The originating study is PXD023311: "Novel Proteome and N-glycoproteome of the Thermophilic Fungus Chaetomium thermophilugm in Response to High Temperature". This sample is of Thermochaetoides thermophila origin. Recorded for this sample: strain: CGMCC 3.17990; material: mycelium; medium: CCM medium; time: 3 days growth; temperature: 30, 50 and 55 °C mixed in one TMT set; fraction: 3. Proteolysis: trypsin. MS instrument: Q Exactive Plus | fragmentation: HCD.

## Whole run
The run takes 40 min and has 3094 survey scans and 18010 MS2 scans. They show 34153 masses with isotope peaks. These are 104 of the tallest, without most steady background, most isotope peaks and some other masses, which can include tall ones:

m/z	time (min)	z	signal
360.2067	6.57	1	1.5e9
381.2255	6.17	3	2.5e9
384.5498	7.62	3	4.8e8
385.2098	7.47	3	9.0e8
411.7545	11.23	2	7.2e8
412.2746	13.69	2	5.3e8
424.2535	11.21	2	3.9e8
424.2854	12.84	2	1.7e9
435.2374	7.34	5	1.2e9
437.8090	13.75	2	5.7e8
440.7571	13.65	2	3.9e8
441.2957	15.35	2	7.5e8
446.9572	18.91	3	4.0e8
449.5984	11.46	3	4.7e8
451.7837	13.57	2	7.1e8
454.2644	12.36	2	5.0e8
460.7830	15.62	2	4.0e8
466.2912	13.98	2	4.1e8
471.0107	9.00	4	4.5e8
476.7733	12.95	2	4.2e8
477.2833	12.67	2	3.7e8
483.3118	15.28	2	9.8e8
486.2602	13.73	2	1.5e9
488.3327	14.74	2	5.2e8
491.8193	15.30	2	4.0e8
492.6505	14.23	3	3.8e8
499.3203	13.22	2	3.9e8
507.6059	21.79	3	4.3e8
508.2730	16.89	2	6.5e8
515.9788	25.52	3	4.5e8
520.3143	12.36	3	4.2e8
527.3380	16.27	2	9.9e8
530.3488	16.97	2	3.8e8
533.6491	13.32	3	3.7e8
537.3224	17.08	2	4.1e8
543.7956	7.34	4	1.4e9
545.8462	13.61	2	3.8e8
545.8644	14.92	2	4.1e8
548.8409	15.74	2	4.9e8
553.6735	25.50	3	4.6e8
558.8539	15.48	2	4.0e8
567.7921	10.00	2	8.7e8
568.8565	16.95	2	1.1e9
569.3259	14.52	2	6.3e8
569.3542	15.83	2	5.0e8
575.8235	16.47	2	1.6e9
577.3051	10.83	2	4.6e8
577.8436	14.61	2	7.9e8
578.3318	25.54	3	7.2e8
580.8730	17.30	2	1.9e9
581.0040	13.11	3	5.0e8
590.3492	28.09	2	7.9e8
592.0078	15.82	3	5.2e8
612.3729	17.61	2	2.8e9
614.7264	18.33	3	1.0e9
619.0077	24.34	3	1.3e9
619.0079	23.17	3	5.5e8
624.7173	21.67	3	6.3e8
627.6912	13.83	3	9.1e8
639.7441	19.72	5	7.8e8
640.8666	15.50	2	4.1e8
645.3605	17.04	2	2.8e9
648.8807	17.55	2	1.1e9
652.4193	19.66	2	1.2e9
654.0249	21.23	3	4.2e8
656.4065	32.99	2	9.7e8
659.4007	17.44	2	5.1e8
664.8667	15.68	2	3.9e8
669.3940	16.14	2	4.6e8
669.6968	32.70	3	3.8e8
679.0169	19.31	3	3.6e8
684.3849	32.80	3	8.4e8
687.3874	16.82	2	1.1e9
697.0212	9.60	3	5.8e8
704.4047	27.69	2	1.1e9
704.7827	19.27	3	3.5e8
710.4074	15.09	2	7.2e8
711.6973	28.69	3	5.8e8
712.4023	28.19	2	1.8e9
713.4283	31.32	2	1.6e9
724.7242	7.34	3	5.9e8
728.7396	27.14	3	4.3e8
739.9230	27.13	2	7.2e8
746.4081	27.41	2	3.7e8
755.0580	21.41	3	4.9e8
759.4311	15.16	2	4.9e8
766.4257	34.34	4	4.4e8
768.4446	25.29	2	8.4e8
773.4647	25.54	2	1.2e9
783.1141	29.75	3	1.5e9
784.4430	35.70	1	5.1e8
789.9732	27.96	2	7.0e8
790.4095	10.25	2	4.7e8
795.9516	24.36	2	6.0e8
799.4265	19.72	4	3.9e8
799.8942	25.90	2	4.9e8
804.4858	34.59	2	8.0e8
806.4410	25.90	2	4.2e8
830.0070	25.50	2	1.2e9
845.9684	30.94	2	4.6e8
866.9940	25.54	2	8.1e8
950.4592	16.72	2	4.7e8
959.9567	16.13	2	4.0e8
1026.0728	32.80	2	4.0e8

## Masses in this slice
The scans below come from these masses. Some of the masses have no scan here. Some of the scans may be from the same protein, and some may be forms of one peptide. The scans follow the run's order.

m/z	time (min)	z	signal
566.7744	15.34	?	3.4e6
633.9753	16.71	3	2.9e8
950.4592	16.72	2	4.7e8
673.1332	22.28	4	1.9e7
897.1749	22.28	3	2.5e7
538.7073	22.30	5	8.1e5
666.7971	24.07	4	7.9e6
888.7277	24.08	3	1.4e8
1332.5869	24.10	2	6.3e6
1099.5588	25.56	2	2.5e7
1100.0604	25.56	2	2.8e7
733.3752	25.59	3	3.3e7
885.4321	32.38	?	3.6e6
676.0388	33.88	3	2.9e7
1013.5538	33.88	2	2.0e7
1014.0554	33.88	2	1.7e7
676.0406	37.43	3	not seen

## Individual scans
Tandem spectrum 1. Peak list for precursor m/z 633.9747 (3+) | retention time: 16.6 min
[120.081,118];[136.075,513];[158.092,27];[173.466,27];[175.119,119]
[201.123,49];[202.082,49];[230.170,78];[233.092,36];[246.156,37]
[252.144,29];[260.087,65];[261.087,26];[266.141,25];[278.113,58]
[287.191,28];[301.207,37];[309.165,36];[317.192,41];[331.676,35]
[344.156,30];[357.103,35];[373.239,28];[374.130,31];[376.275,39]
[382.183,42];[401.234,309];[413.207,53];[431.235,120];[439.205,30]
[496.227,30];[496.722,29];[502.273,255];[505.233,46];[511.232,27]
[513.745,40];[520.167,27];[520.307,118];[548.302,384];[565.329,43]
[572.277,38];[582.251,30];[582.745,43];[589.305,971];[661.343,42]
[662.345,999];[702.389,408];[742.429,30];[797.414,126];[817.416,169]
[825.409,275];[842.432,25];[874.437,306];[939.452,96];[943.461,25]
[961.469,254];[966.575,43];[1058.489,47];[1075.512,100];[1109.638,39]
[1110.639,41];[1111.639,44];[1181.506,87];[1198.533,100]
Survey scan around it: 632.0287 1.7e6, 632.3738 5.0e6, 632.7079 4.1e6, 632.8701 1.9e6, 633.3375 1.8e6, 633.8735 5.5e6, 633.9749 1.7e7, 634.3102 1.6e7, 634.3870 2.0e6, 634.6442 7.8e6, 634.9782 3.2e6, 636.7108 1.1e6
Matches:
1) [+229.1629]-GNFNYNSGDISANAAR | high
Source protein: Beta-xylanase (CTHT_0050050, G0SBF1, Chaetomium thermophilum)
Ions assigned: 175.119: y1; 246.156: y2; 317.192: y3; 431.235: y4; 502.273: y5; 589.305: y6; 702.389: y7; 817.416: y8; 874.437: y9; 961.469: y10; 1075.512: y11; 287.191: b1; 401.234: b2; 548.302: b3; 662.345: b4; 825.409: b5; 939.452: b6; 1198.533: b9; 158.092: y1-NH3; 572.277: y6-NH3; 943.461: y10-H2O; 1058.489: y11-NH3; 1181.506: b9-NH3; 373.239: a2; 520.307: a3; 797.414: a5; 201.123: int. IS; 202.082: int. NS; 260.087: int. SGD; 278.113: int. NY; 344.156: int. SANA; 374.130: int. NSGD; 120.081: F immonium; 136.075: Y immonium; 230.170: cleaved tag

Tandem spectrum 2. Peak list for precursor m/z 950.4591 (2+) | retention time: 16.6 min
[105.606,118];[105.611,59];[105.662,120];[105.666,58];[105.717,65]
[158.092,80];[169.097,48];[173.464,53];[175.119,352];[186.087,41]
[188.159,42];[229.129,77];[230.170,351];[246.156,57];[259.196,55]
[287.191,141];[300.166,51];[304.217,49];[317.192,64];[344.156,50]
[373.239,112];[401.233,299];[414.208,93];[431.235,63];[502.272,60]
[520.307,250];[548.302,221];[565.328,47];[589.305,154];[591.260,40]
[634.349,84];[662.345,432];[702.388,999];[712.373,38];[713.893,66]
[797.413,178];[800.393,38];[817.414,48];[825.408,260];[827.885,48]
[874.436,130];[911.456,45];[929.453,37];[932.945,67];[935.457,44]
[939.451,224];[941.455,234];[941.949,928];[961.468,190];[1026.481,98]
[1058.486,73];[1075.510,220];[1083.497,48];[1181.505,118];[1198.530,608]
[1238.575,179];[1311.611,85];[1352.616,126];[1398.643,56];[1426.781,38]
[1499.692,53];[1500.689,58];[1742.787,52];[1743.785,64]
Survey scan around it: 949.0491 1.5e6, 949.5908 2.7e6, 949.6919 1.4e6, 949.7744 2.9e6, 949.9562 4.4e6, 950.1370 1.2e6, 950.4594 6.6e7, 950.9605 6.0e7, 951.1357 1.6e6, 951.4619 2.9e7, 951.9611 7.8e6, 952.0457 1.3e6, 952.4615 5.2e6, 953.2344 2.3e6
Same neutral mass as scan 1, in a different charge state and at about the same time. Recurring here: that scan's y4, y5, y6, y7, y8, y9, y10 and y11.
Matches:
1) [+229.1629]-GNFNYNSGDISANAAR | high
Source protein: Beta-xylanase (CTHT_0050050, G0SBF1, Chaetomium thermophilum)
Ions assigned: 175.119: y1; 246.156: y2; 317.192: y3; 431.235: y4; 502.272: y5; 589.305: y6; 702.388: y7; 817.414: y8; 874.436: y9; 961.468: y10; 1075.510: y11; 1238.575: y12; 1352.616: y13; 1499.692: y14; 287.191: b1; 401.233: b2; 548.302: b3; 662.345: b4; 825.408: b5; 939.451: b6; 1026.481: b7; 1083.497: b8; 1198.530: b9; 1311.611: b10; 1398.643: b11; 158.092: y1-NH3; 229.129: y2-NH3; 300.166: y3-NH3; 414.208: y4-NH3; 800.393: y8-NH3; 1058.486: y11-NH3; 1181.505: b9-NH3; 259.196: a1; 373.239: a2; 520.307: a3; 634.349: a4; 797.413: a5; 911.456: a6; 941.455: p-H2O++; 941.949: p-NH3++; 186.087: int. AN; 344.156: int. SANA; 230.170: cleaved tag; 1500.689: y14 iso1

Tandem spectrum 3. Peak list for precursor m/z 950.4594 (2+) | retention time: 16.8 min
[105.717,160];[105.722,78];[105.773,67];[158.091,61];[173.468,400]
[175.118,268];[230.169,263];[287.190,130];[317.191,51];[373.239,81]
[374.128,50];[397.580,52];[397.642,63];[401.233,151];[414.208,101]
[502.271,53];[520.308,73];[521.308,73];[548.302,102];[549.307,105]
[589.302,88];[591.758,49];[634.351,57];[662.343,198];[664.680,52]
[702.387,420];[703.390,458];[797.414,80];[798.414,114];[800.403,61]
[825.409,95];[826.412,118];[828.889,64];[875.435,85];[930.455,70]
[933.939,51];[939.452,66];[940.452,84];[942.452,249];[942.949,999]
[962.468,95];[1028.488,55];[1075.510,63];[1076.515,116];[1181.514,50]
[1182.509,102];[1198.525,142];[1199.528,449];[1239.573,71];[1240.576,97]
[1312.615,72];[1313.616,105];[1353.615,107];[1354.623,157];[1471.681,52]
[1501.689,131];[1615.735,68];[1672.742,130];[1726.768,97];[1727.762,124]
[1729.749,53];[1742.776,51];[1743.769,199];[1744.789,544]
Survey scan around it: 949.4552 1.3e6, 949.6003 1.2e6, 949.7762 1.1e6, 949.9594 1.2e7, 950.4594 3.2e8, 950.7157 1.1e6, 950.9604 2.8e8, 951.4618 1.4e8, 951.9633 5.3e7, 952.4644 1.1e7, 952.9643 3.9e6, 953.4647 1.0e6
Same precursor as scan 2 and at about the same time. Recurring here: that scan's b6, b9, y1, y3, y5, y6, y7 and y11.
Matches:
1) [+229.1629]-GNFNYNSGDISANAAR | high
Source protein: Beta-xylanase (CTHT_0050050, G0SBF1, Chaetomium thermophilum)
Ions assigned: 175.118: y1; 317.191: y3; 502.271: y5; 589.302: y6; 702.387: y7; 1075.510: y11; 287.190: b1; 401.233: b2; 548.302: b3; 662.343: b4; 825.409: b5; 939.452: b6; 1198.525: b9; 158.091: y1-NH3; 414.208: y4-NH3; 373.239: a2; 520.308: a3; 634.351: a4; 797.414: a5; 374.128: int. NSGD; 230.169: cleaved tag

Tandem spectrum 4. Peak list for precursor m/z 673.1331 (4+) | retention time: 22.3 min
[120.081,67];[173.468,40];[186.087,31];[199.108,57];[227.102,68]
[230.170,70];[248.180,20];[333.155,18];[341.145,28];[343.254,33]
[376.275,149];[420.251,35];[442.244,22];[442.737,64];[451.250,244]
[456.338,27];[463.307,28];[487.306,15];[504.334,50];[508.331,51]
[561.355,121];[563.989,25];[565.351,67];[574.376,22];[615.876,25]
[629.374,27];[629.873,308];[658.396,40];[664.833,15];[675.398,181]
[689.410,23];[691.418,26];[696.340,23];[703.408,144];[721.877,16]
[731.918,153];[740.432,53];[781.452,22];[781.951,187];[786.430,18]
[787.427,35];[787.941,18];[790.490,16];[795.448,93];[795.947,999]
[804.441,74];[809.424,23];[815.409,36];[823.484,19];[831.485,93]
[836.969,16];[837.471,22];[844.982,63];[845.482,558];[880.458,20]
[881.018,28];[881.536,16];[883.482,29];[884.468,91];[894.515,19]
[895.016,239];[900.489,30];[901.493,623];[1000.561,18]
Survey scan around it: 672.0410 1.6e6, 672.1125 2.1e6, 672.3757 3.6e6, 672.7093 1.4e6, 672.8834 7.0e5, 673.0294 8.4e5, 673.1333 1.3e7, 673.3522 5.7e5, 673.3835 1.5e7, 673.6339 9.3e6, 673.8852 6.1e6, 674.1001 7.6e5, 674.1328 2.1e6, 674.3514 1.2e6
Matches:
1) [+229.1629]-IISDK[+229.1629]NEFGQVVPENGQK[+229.1629] | high
Source protein: Beta-xylanase (CTHT_0050050, G0SBF1, Chaetomium thermophilum)
Ions assigned: 376.275: y1; 504.334: y2; 561.355: y3; 675.398: y4; 804.441: y5; 901.493: y6; 451.250: y6++; 1000.561: y7; 343.254: b1; 456.338: b2; 658.396: b4; 508.331: b5++; 565.351: b6++; 629.873: b7++; 703.408: b8++; 731.918: b9++; 795.947: b10++; 845.482: b11++; 895.016: b12++; 487.306: y2-NH3; 786.430: y5-H2O; 883.482: y6-H2O; 884.468: y6-NH3; 442.244: y6-H2O++; 442.737: y6-NH3++; 836.969: b11-NH3++; 186.087: int. GQ; 199.108: int. PE-CO; 227.102: int. PE; 333.155: int. FGQ; 341.145: int. PEN; 120.081: F immonium; 230.170: cleaved tag; 837.471: b11-NH3++ iso1

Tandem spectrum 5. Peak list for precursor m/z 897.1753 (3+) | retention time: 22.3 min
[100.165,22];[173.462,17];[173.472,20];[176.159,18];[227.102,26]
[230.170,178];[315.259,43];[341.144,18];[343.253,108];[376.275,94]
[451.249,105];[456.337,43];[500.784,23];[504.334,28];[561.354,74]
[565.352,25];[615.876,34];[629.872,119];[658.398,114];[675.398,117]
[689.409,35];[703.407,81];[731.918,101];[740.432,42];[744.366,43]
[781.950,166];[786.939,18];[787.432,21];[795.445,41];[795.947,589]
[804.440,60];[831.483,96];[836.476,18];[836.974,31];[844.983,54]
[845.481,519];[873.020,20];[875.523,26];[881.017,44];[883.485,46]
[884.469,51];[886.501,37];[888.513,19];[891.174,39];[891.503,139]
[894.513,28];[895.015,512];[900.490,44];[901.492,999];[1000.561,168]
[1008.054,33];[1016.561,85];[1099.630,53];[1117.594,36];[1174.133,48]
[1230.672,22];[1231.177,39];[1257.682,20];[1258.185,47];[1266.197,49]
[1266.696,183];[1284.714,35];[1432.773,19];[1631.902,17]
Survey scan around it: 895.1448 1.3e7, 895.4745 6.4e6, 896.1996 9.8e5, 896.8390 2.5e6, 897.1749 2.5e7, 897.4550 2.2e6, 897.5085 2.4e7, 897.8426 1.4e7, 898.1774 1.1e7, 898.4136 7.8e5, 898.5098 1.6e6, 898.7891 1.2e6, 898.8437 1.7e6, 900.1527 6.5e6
Same neutral mass as scan 4, at another charge and at about the same time. Shared peaks include that scan's y1, y2, y3, y4, y5, y6, y6++ and y7.
Matches:
1) [+229.1629]-IISDK[+229.1629]NEFGQVVPENGQK[+229.1629] | high
Source protein: Beta-xylanase (CTHT_0050050, G0SBF1, Chaetomium thermophilum)
Ions assigned: 376.275: y1; 504.334: y2; 561.354: y3; 675.398: y4; 804.440: y5; 901.492: y6; 451.249: y6++; 1000.561: y7; 500.784: y7++; 1099.630: y8; 1284.714: y10; 1016.561: y14++; 1117.594: y16++; 1174.133: y17++; 343.253: b1; 456.337: b2; 658.398: b4; 565.352: b6++; 629.872: b7++; 703.407: b8++; 731.918: b9++; 795.947: b10++; 845.481: b11++; 895.015: b12++; 1008.054: b14++; 883.485: y6-H2O; 884.469: y6-NH3; 1266.696: y10-H2O; 786.939: b10-H2O++; 787.432: b10-NH3++; 836.476: b11-H2O++; 836.974: b11-NH3++; 886.501: b12-NH3++; 315.259: a1; 891.174: p-H2O+++; 891.503: p-NH3+++; 227.102: int. PE; 341.144: int. PEN; 230.170: cleaved tag

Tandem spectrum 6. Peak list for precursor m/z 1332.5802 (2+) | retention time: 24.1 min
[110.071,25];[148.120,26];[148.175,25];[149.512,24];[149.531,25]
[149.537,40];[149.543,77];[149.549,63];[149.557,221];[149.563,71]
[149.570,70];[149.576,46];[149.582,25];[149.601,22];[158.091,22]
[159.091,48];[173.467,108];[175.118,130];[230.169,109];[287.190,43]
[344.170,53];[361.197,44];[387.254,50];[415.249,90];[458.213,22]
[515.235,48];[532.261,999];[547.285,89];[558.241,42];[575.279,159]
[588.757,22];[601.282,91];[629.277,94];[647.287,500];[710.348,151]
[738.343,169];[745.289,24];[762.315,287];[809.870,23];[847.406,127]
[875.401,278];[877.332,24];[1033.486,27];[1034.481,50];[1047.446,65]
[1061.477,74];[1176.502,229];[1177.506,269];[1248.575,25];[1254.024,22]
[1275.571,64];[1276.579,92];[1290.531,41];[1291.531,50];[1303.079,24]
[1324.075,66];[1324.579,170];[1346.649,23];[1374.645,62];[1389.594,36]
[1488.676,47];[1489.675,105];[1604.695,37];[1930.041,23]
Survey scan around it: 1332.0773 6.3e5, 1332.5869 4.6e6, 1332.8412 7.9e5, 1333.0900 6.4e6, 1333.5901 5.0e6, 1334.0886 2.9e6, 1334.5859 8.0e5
Matches:
1) [+229.1629]-GQC[+57.0215]YHWDVVNEAVDDN[+0.9840]GNWR | fairly high
Source protein: Beta-xylanase (CTHT_0050050, G0SBF1, Chaetomium thermophilum)
Ions assigned: 175.118: y1; 361.197: y2; 532.261: y4; 647.287: y5; 762.315: y6; 877.332: y7; 1047.446: y9; 1290.531: y11; 1389.594: y12; 287.190: b1; 415.249: b2; 575.279: b3; 738.343: b4; 875.401: b5; 1061.477: b6; 1176.502: b7; 1275.571: b8; 1374.645: b9; 1488.676: b10; 158.091: y1-NH3; 344.170: y2-NH3; 458.213: y3-NH3; 515.235: y4-NH3; 745.289: y6-NH3; 387.254: a2; 547.285: a3; 710.348: a4; 847.406: a5; 1033.486: a6; 1346.649: a9; 1324.075: p-NH3++; 110.071: H immonium; 159.091: W immonium; 230.169: cleaved tag; 1177.506: b7 iso1; 1276.579: b8 iso1; 1291.531: y11 iso1; 1324.579: p-NH3++ iso1

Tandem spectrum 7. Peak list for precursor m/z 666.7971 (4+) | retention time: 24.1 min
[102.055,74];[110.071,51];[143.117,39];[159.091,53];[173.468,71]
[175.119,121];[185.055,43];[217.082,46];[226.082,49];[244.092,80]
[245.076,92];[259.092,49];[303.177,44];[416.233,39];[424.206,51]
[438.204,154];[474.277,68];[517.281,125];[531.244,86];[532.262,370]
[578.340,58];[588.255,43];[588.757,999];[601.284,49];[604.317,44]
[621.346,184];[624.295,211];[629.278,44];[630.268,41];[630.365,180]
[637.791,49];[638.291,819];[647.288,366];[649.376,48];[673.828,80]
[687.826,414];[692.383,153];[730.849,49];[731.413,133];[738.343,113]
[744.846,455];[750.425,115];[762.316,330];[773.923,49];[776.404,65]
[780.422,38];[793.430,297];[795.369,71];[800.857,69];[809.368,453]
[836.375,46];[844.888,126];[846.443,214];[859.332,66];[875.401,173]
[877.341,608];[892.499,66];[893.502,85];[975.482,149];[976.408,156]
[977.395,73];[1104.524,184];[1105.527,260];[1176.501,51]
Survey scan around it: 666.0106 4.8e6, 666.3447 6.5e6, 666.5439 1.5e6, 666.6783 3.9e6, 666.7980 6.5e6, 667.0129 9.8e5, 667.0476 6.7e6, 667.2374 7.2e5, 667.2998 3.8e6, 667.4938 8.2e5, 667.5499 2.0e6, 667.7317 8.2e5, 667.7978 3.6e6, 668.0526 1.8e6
Same neutral mass as scan 6, in a different charge state and at about the same time. Shared peaks include that scan's b4, b5, b7, y1, y4, y5, y6 and y7.
Matches:
1) [+229.1629]-GQC[+57.0215]YHWDVVNEAVDDN[+0.9840]GNWR | high
Source protein: Beta-xylanase (CTHT_0050050, G0SBF1, Chaetomium thermophilum)
Ions assigned: 175.119: y1; 532.262: y4; 647.288: y5; 762.316: y6; 877.341: y7; 976.408: y8; 738.343: b4; 875.401: b5; 438.204: b5++; 531.244: b6++; 1176.501: b7; 588.757: b7++; 638.291: b8++; 687.826: b9++; 744.846: b10++; 809.368: b11++; 844.888: b12++; 630.268: y5-NH3; 859.332: y7-H2O; 800.857: b11-NH3++; 836.375: b12-NH3++; 226.082: int. NE-H2O; 244.092: int. NE; 102.055: E immonium; 110.071: H immonium; 159.091: W immonium

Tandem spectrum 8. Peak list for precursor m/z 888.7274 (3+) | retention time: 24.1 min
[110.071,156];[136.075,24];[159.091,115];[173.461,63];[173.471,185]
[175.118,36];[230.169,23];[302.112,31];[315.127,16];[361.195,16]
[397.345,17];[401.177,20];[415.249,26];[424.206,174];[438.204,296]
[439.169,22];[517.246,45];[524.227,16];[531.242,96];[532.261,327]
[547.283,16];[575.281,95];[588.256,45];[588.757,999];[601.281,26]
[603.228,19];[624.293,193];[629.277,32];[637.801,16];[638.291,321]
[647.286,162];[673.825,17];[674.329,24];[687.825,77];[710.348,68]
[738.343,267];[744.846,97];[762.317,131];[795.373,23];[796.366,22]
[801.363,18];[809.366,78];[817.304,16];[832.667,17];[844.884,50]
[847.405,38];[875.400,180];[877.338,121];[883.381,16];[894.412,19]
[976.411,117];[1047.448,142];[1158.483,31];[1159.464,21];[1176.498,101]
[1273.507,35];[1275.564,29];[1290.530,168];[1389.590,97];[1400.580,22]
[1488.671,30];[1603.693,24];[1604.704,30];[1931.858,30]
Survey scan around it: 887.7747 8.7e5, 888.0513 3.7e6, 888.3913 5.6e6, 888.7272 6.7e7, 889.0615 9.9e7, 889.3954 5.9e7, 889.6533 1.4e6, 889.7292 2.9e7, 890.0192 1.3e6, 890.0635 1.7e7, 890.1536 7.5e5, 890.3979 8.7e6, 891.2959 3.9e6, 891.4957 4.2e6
The same neutral mass as scan 7, at another charge and at about the same time. Recurring here: scan 7's b11++, b12++, y1, y4, y5, y6, y7 and y8.
Matches:
1) [+229.1629]-GQC[+57.0215]YHWDVVNEAVDDN[+0.9840]GNWR | high
Source protein: Beta-xylanase (CTHT_0050050, G0SBF1, Chaetomium thermophilum)
Ions assigned: 175.118: y1; 361.195: y2; 532.261: y4; 647.286: y5; 762.317: y6; 877.338: y7; 439.169: y7++; 976.411: y8; 1047.448: y9; 524.227: y9++; 1290.530: y11; 1389.590: y12; 1603.693: y14; 415.249: b2; 575.281: b3; 738.343: b4; 875.400: b5; 438.204: b5++; 531.242: b6++; 1176.498: b7; 588.757: b7++; 1275.564: b8; 638.291: b8++; 687.825: b9++; 1488.671: b10; 744.846: b10++; 809.366: b11++; 844.884: b12++; 894.412: b13++; 1273.507: y11-NH3; 1158.483: b7-H2O; 629.277: b8-H2O++; 547.283: a3; 710.348: a4; 847.405: a5; 302.112: int. WD; 315.127: int. NEA; 401.177: int. WDV; 110.071: H immonium; 136.075: Y immonium; 159.091: W immonium; 230.169: cleaved tag; 1604.704: y14 iso1

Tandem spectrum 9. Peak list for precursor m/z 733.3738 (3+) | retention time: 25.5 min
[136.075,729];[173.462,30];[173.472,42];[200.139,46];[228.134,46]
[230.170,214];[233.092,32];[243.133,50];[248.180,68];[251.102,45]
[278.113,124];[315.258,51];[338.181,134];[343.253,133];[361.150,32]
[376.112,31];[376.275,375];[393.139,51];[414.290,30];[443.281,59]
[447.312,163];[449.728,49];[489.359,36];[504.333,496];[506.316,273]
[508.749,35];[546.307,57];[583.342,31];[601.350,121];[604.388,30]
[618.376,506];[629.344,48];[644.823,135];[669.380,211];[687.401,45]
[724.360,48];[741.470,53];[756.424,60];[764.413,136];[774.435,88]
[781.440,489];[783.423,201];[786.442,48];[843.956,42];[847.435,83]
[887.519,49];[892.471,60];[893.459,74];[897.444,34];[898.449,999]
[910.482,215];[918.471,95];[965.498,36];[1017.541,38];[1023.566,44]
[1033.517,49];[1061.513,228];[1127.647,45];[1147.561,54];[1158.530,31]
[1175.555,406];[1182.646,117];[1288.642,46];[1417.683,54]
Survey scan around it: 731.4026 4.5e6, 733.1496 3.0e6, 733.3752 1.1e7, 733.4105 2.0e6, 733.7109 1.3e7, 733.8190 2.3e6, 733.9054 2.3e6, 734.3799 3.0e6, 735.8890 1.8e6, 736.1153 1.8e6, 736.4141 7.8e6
Matches:
1) [+229.1629]-LYYNDYNLEYNGAK[+229.1629] | high
Source protein: Beta-xylanase (CTHT_0050050, G0SBF1, Chaetomium thermophilum)
Ions assigned: 376.275: y1; 447.312: y2; 504.333: y3; 618.376: y4; 781.440: y5; 910.482: y6; 1023.566: y7; 343.253: b1; 506.316: b2; 669.380: b3; 783.423: b4; 898.449: b5; 1061.513: b6; 1175.555: b7; 1288.642: b8; 1417.683: b9; 601.350: y4-NH3; 764.413: y5-NH3; 892.471: y6-H2O; 893.459: y6-NH3; 1158.530: b7-NH3; 315.258: a1; 1033.517: a6; 1147.561: a7; 200.139: int. NL-CO; 228.134: int. NL; 243.133: int. LE; 278.113: int. YN; 393.139: int. YND; 136.075: Y immonium; 230.170: cleaved tag

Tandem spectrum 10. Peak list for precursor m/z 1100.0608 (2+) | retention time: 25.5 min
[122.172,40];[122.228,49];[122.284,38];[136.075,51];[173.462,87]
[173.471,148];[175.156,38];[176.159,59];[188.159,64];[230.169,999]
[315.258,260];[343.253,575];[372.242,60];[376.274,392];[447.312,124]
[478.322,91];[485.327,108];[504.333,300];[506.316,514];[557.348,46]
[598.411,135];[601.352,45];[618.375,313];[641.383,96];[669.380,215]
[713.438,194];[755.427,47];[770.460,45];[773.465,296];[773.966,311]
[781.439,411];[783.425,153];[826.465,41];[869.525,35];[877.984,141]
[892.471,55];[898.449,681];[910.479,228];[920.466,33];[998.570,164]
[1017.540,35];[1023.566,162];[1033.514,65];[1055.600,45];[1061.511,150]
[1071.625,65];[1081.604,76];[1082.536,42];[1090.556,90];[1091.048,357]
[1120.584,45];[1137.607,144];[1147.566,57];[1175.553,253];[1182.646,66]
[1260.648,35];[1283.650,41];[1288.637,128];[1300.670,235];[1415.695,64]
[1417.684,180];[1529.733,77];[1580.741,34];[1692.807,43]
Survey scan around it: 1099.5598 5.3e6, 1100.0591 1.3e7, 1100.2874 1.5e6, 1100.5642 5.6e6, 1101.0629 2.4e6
Matches:
1) [+229.1629]-LYYNDYNLEYNGAK[+229.1629] at M+1 | high
Source protein: Beta-xylanase (CTHT_0050050, G0SBF1, Chaetomium thermophilum)
Ions assigned: 376.274: y1; 447.312: y2; 504.333: y3; 618.375: y4; 781.439: y5; 910.479: y6; 1023.566: y7; 1137.607: y8; 1300.670: y9; 1415.695: y10; 1529.733: y11; 1692.807: y12; 343.253: b1; 506.316: b2; 669.380: b3; 783.425: b4; 898.449: b5; 1061.511: b6; 1175.553: b7; 1288.637: b8; 1417.684: b9; 1580.741: b10; 601.352: y4-NH3; 892.471: y6-H2O; 1120.584: y8-NH3; 1283.650: y9-NH3; 315.258: a1; 478.322: a2; 641.383: a3; 755.427: a4; 1033.514: a6; 1147.566: a7; 1260.648: a8; 1090.556: p-H2O++; 1091.048: p-NH3++; 136.075: Y immonium; 230.169: cleaved tag

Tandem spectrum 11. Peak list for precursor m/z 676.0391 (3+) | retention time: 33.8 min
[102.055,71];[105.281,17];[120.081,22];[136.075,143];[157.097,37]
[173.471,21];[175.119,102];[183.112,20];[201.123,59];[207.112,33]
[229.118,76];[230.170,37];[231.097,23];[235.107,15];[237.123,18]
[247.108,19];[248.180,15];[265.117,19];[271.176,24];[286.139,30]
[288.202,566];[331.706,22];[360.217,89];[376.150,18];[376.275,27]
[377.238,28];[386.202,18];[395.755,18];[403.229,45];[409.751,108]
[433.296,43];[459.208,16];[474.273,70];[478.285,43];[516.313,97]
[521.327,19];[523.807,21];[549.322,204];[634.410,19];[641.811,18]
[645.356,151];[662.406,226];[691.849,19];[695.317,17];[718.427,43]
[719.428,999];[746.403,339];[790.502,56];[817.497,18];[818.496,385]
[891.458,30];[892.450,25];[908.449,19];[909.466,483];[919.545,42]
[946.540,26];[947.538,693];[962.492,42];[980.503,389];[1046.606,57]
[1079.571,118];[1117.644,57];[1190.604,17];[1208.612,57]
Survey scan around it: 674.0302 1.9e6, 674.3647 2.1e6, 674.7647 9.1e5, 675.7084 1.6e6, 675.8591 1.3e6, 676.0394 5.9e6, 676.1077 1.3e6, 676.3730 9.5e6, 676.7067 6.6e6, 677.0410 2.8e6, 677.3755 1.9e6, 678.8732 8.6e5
Matches:
1) [+229.1629]-FTALGVEVAYTEIDIR | high
Source protein: Beta-xylanase (CTHT_0050050, G0SBF1, Chaetomium thermophilum)
Ions assigned: 175.119: y1; 288.202: y2; 403.229: y3; 516.313: y4; 645.356: y5; 746.403: y6; 909.466: y7; 980.503: y8; 1079.571: y9; 1208.612: y10; 377.238: b1; 478.285: b2; 549.322: b3; 662.406: b4; 719.428: b5; 818.496: b6; 947.538: b7; 1046.606: b8; 1117.644: b9; 271.176: y2-NH3; 386.202: y3-NH3; 891.458: y7-H2O; 962.492: y8-H2O; 1190.604: y10-H2O; 521.327: a3; 634.410: a4; 790.502: a6; 919.545: a7; 157.097: int. GV; 201.123: int. VE-CO; 207.112: int. AY-CO; 229.118: int. VE; 231.097: int. TE; 235.107: int. AY; 237.123: int. YT-CO; 247.108: int. YT-H2O; 265.117: int. YT; 286.139: int. GVE; 459.208: int. TEID; 102.055: E immonium; 120.081: F immonium; 136.075: Y immonium; 230.170: cleaved tag

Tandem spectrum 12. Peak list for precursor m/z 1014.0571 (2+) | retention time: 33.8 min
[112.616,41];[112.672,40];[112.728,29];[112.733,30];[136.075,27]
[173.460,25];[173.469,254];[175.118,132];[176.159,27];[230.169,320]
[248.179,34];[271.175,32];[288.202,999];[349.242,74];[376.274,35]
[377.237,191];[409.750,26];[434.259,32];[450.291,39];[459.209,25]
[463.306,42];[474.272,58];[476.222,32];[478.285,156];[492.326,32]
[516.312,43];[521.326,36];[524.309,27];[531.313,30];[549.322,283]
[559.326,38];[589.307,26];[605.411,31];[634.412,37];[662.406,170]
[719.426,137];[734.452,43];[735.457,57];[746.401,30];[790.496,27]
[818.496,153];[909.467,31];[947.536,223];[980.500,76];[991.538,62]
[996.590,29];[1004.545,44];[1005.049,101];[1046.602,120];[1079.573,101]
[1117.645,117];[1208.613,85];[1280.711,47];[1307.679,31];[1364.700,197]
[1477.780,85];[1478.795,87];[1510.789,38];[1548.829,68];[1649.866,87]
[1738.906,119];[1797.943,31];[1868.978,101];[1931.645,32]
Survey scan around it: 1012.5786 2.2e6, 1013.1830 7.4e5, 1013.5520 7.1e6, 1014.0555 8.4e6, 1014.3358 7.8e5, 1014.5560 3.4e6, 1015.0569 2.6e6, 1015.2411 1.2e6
Matches:
1) [+229.1629]-FTALGVEVAYTEIDIR at M+1 | high
Source protein: Beta-xylanase (CTHT_0050050, G0SBF1, Chaetomium thermophilum)
Ions assigned: 175.118: y1; 288.202: y2; 516.312: y4; 746.401: y6; 909.467: y7; 980.500: y8; 1079.573: y9; 1208.613: y10; 1307.679: y11; 1364.700: y12; 1477.780: y13; 1548.829: y14; 1649.866: y15; 377.237: b1; 478.285: b2; 549.322: b3; 662.406: b4; 719.426: b5; 818.496: b6; 947.536: b7; 1046.602: b8; 1117.645: b9; 1280.711: b10; 1510.789: b12; 1738.906: b14; 271.175: y2-NH3; 531.313: b3-H2O; 349.242: a1; 450.291: a2; 521.326: a3; 634.412: a4; 790.496: a6; 1004.545: p-H2O++; 1005.049: p-NH3++; 459.209: int. TEID; 136.075: Y immonium; 230.169: cleaved tag; 1478.795: y13 iso1

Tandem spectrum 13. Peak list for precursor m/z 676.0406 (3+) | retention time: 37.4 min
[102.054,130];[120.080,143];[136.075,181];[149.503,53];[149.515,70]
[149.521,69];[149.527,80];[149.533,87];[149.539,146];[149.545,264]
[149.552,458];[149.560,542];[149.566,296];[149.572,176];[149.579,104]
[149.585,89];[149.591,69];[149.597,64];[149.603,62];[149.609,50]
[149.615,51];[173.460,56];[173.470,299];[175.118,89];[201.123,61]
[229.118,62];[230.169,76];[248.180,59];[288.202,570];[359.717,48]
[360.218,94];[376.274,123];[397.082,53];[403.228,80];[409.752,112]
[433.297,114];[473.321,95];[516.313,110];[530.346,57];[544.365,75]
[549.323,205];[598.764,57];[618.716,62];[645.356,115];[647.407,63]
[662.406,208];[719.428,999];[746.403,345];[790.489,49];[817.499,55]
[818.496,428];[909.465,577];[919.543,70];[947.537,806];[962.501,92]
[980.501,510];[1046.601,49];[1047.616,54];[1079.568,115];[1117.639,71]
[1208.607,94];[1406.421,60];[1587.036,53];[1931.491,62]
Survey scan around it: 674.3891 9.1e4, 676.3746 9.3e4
The same precursor as scan 11, but 4 min later. Recurring here: that scan's y3, y4, y5, y6, y7, y8, y9 and y10.
Matches:
1) [+229.1629]-FTALGVEVAYTEIDIR | high
Source protein: Beta-xylanase (CTHT_0050050, G0SBF1, Chaetomium thermophilum)
Ions assigned: 175.118: y1; 288.202: y2; 403.228: y3; 516.313: y4; 645.356: y5; 746.403: y6; 909.465: y7; 980.501: y8; 1079.568: y9; 1208.607: y10; 549.323: b3; 662.406: b4; 719.428: b5; 818.496: b6; 947.537: b7; 1046.601: b8; 1117.639: b9; 962.501: y8-H2O; 919.543: a7; 201.123: int. VE-CO; 229.118: int. VE; 102.054: E immonium; 120.080: F immonium; 136.075: Y immonium; 230.169: cleaved tag

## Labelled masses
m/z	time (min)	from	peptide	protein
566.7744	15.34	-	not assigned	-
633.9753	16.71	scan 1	[+229.1629]-GNFNYNSGDISANAAR	Beta-xylanase (G0SBF1)
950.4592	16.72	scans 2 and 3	[+229.1629]-GNFNYNSGDISANAAR	Beta-xylanase (G0SBF1)
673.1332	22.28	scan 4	[+229.1629]-IISDK[+229.1629]NEFGQVVPENGQK[+229.1629]	Beta-xylanase (G0SBF1)
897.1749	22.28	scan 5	[+229.1629]-IISDK[+229.1629]NEFGQVVPENGQK[+229.1629]	Beta-xylanase (G0SBF1)
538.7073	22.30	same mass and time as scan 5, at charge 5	[+229.1629]-IISDK[+229.1629]NEFGQVVPENGQK[+229.1629]	Beta-xylanase (G0SBF1)
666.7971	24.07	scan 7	[+229.1629]-GQC[+57.0215]YHWDVVNEAVDDN[+0.9840]GNWR	Beta-xylanase (G0SBF1)
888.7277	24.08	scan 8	[+229.1629]-GQC[+57.0215]YHWDVVNEAVDDN[+0.9840]GNWR	Beta-xylanase (G0SBF1)
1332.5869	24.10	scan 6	[+229.1629]-GQC[+57.0215]YHWDVVNEAVDDN[+0.9840]GNWR	Beta-xylanase (G0SBF1)
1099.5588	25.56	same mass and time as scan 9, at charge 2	[+229.1629]-LYYNDYNLEYNGAK[+229.1629]	Beta-xylanase (G0SBF1)
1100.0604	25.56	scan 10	[+229.1629]-LYYNDYNLEYNGAK[+229.1629] at M+1	Beta-xylanase (G0SBF1)
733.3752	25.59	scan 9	[+229.1629]-LYYNDYNLEYNGAK[+229.1629]	Beta-xylanase (G0SBF1)
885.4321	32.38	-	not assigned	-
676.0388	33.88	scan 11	[+229.1629]-FTALGVEVAYTEIDIR	Beta-xylanase (G0SBF1)
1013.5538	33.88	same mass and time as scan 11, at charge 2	[+229.1629]-FTALGVEVAYTEIDIR	Beta-xylanase (G0SBF1)
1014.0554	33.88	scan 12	[+229.1629]-FTALGVEVAYTEIDIR at M+1	Beta-xylanase (G0SBF1)
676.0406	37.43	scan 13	[+229.1629]-FTALGVEVAYTEIDIR	Beta-xylanase (G0SBF1)

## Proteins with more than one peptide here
- Scans 1, 2, 3, 4, 5, 6, 7, 8, 9, 10, 11, 12 and 13: 5 peptides of Beta-xylanase (CTHT_0050050, G0SBF1, Chaetomium thermophilum). These scans cover residues 51-68, 77-92, 140-159, 188-201 and 246-261 of its 628 residues.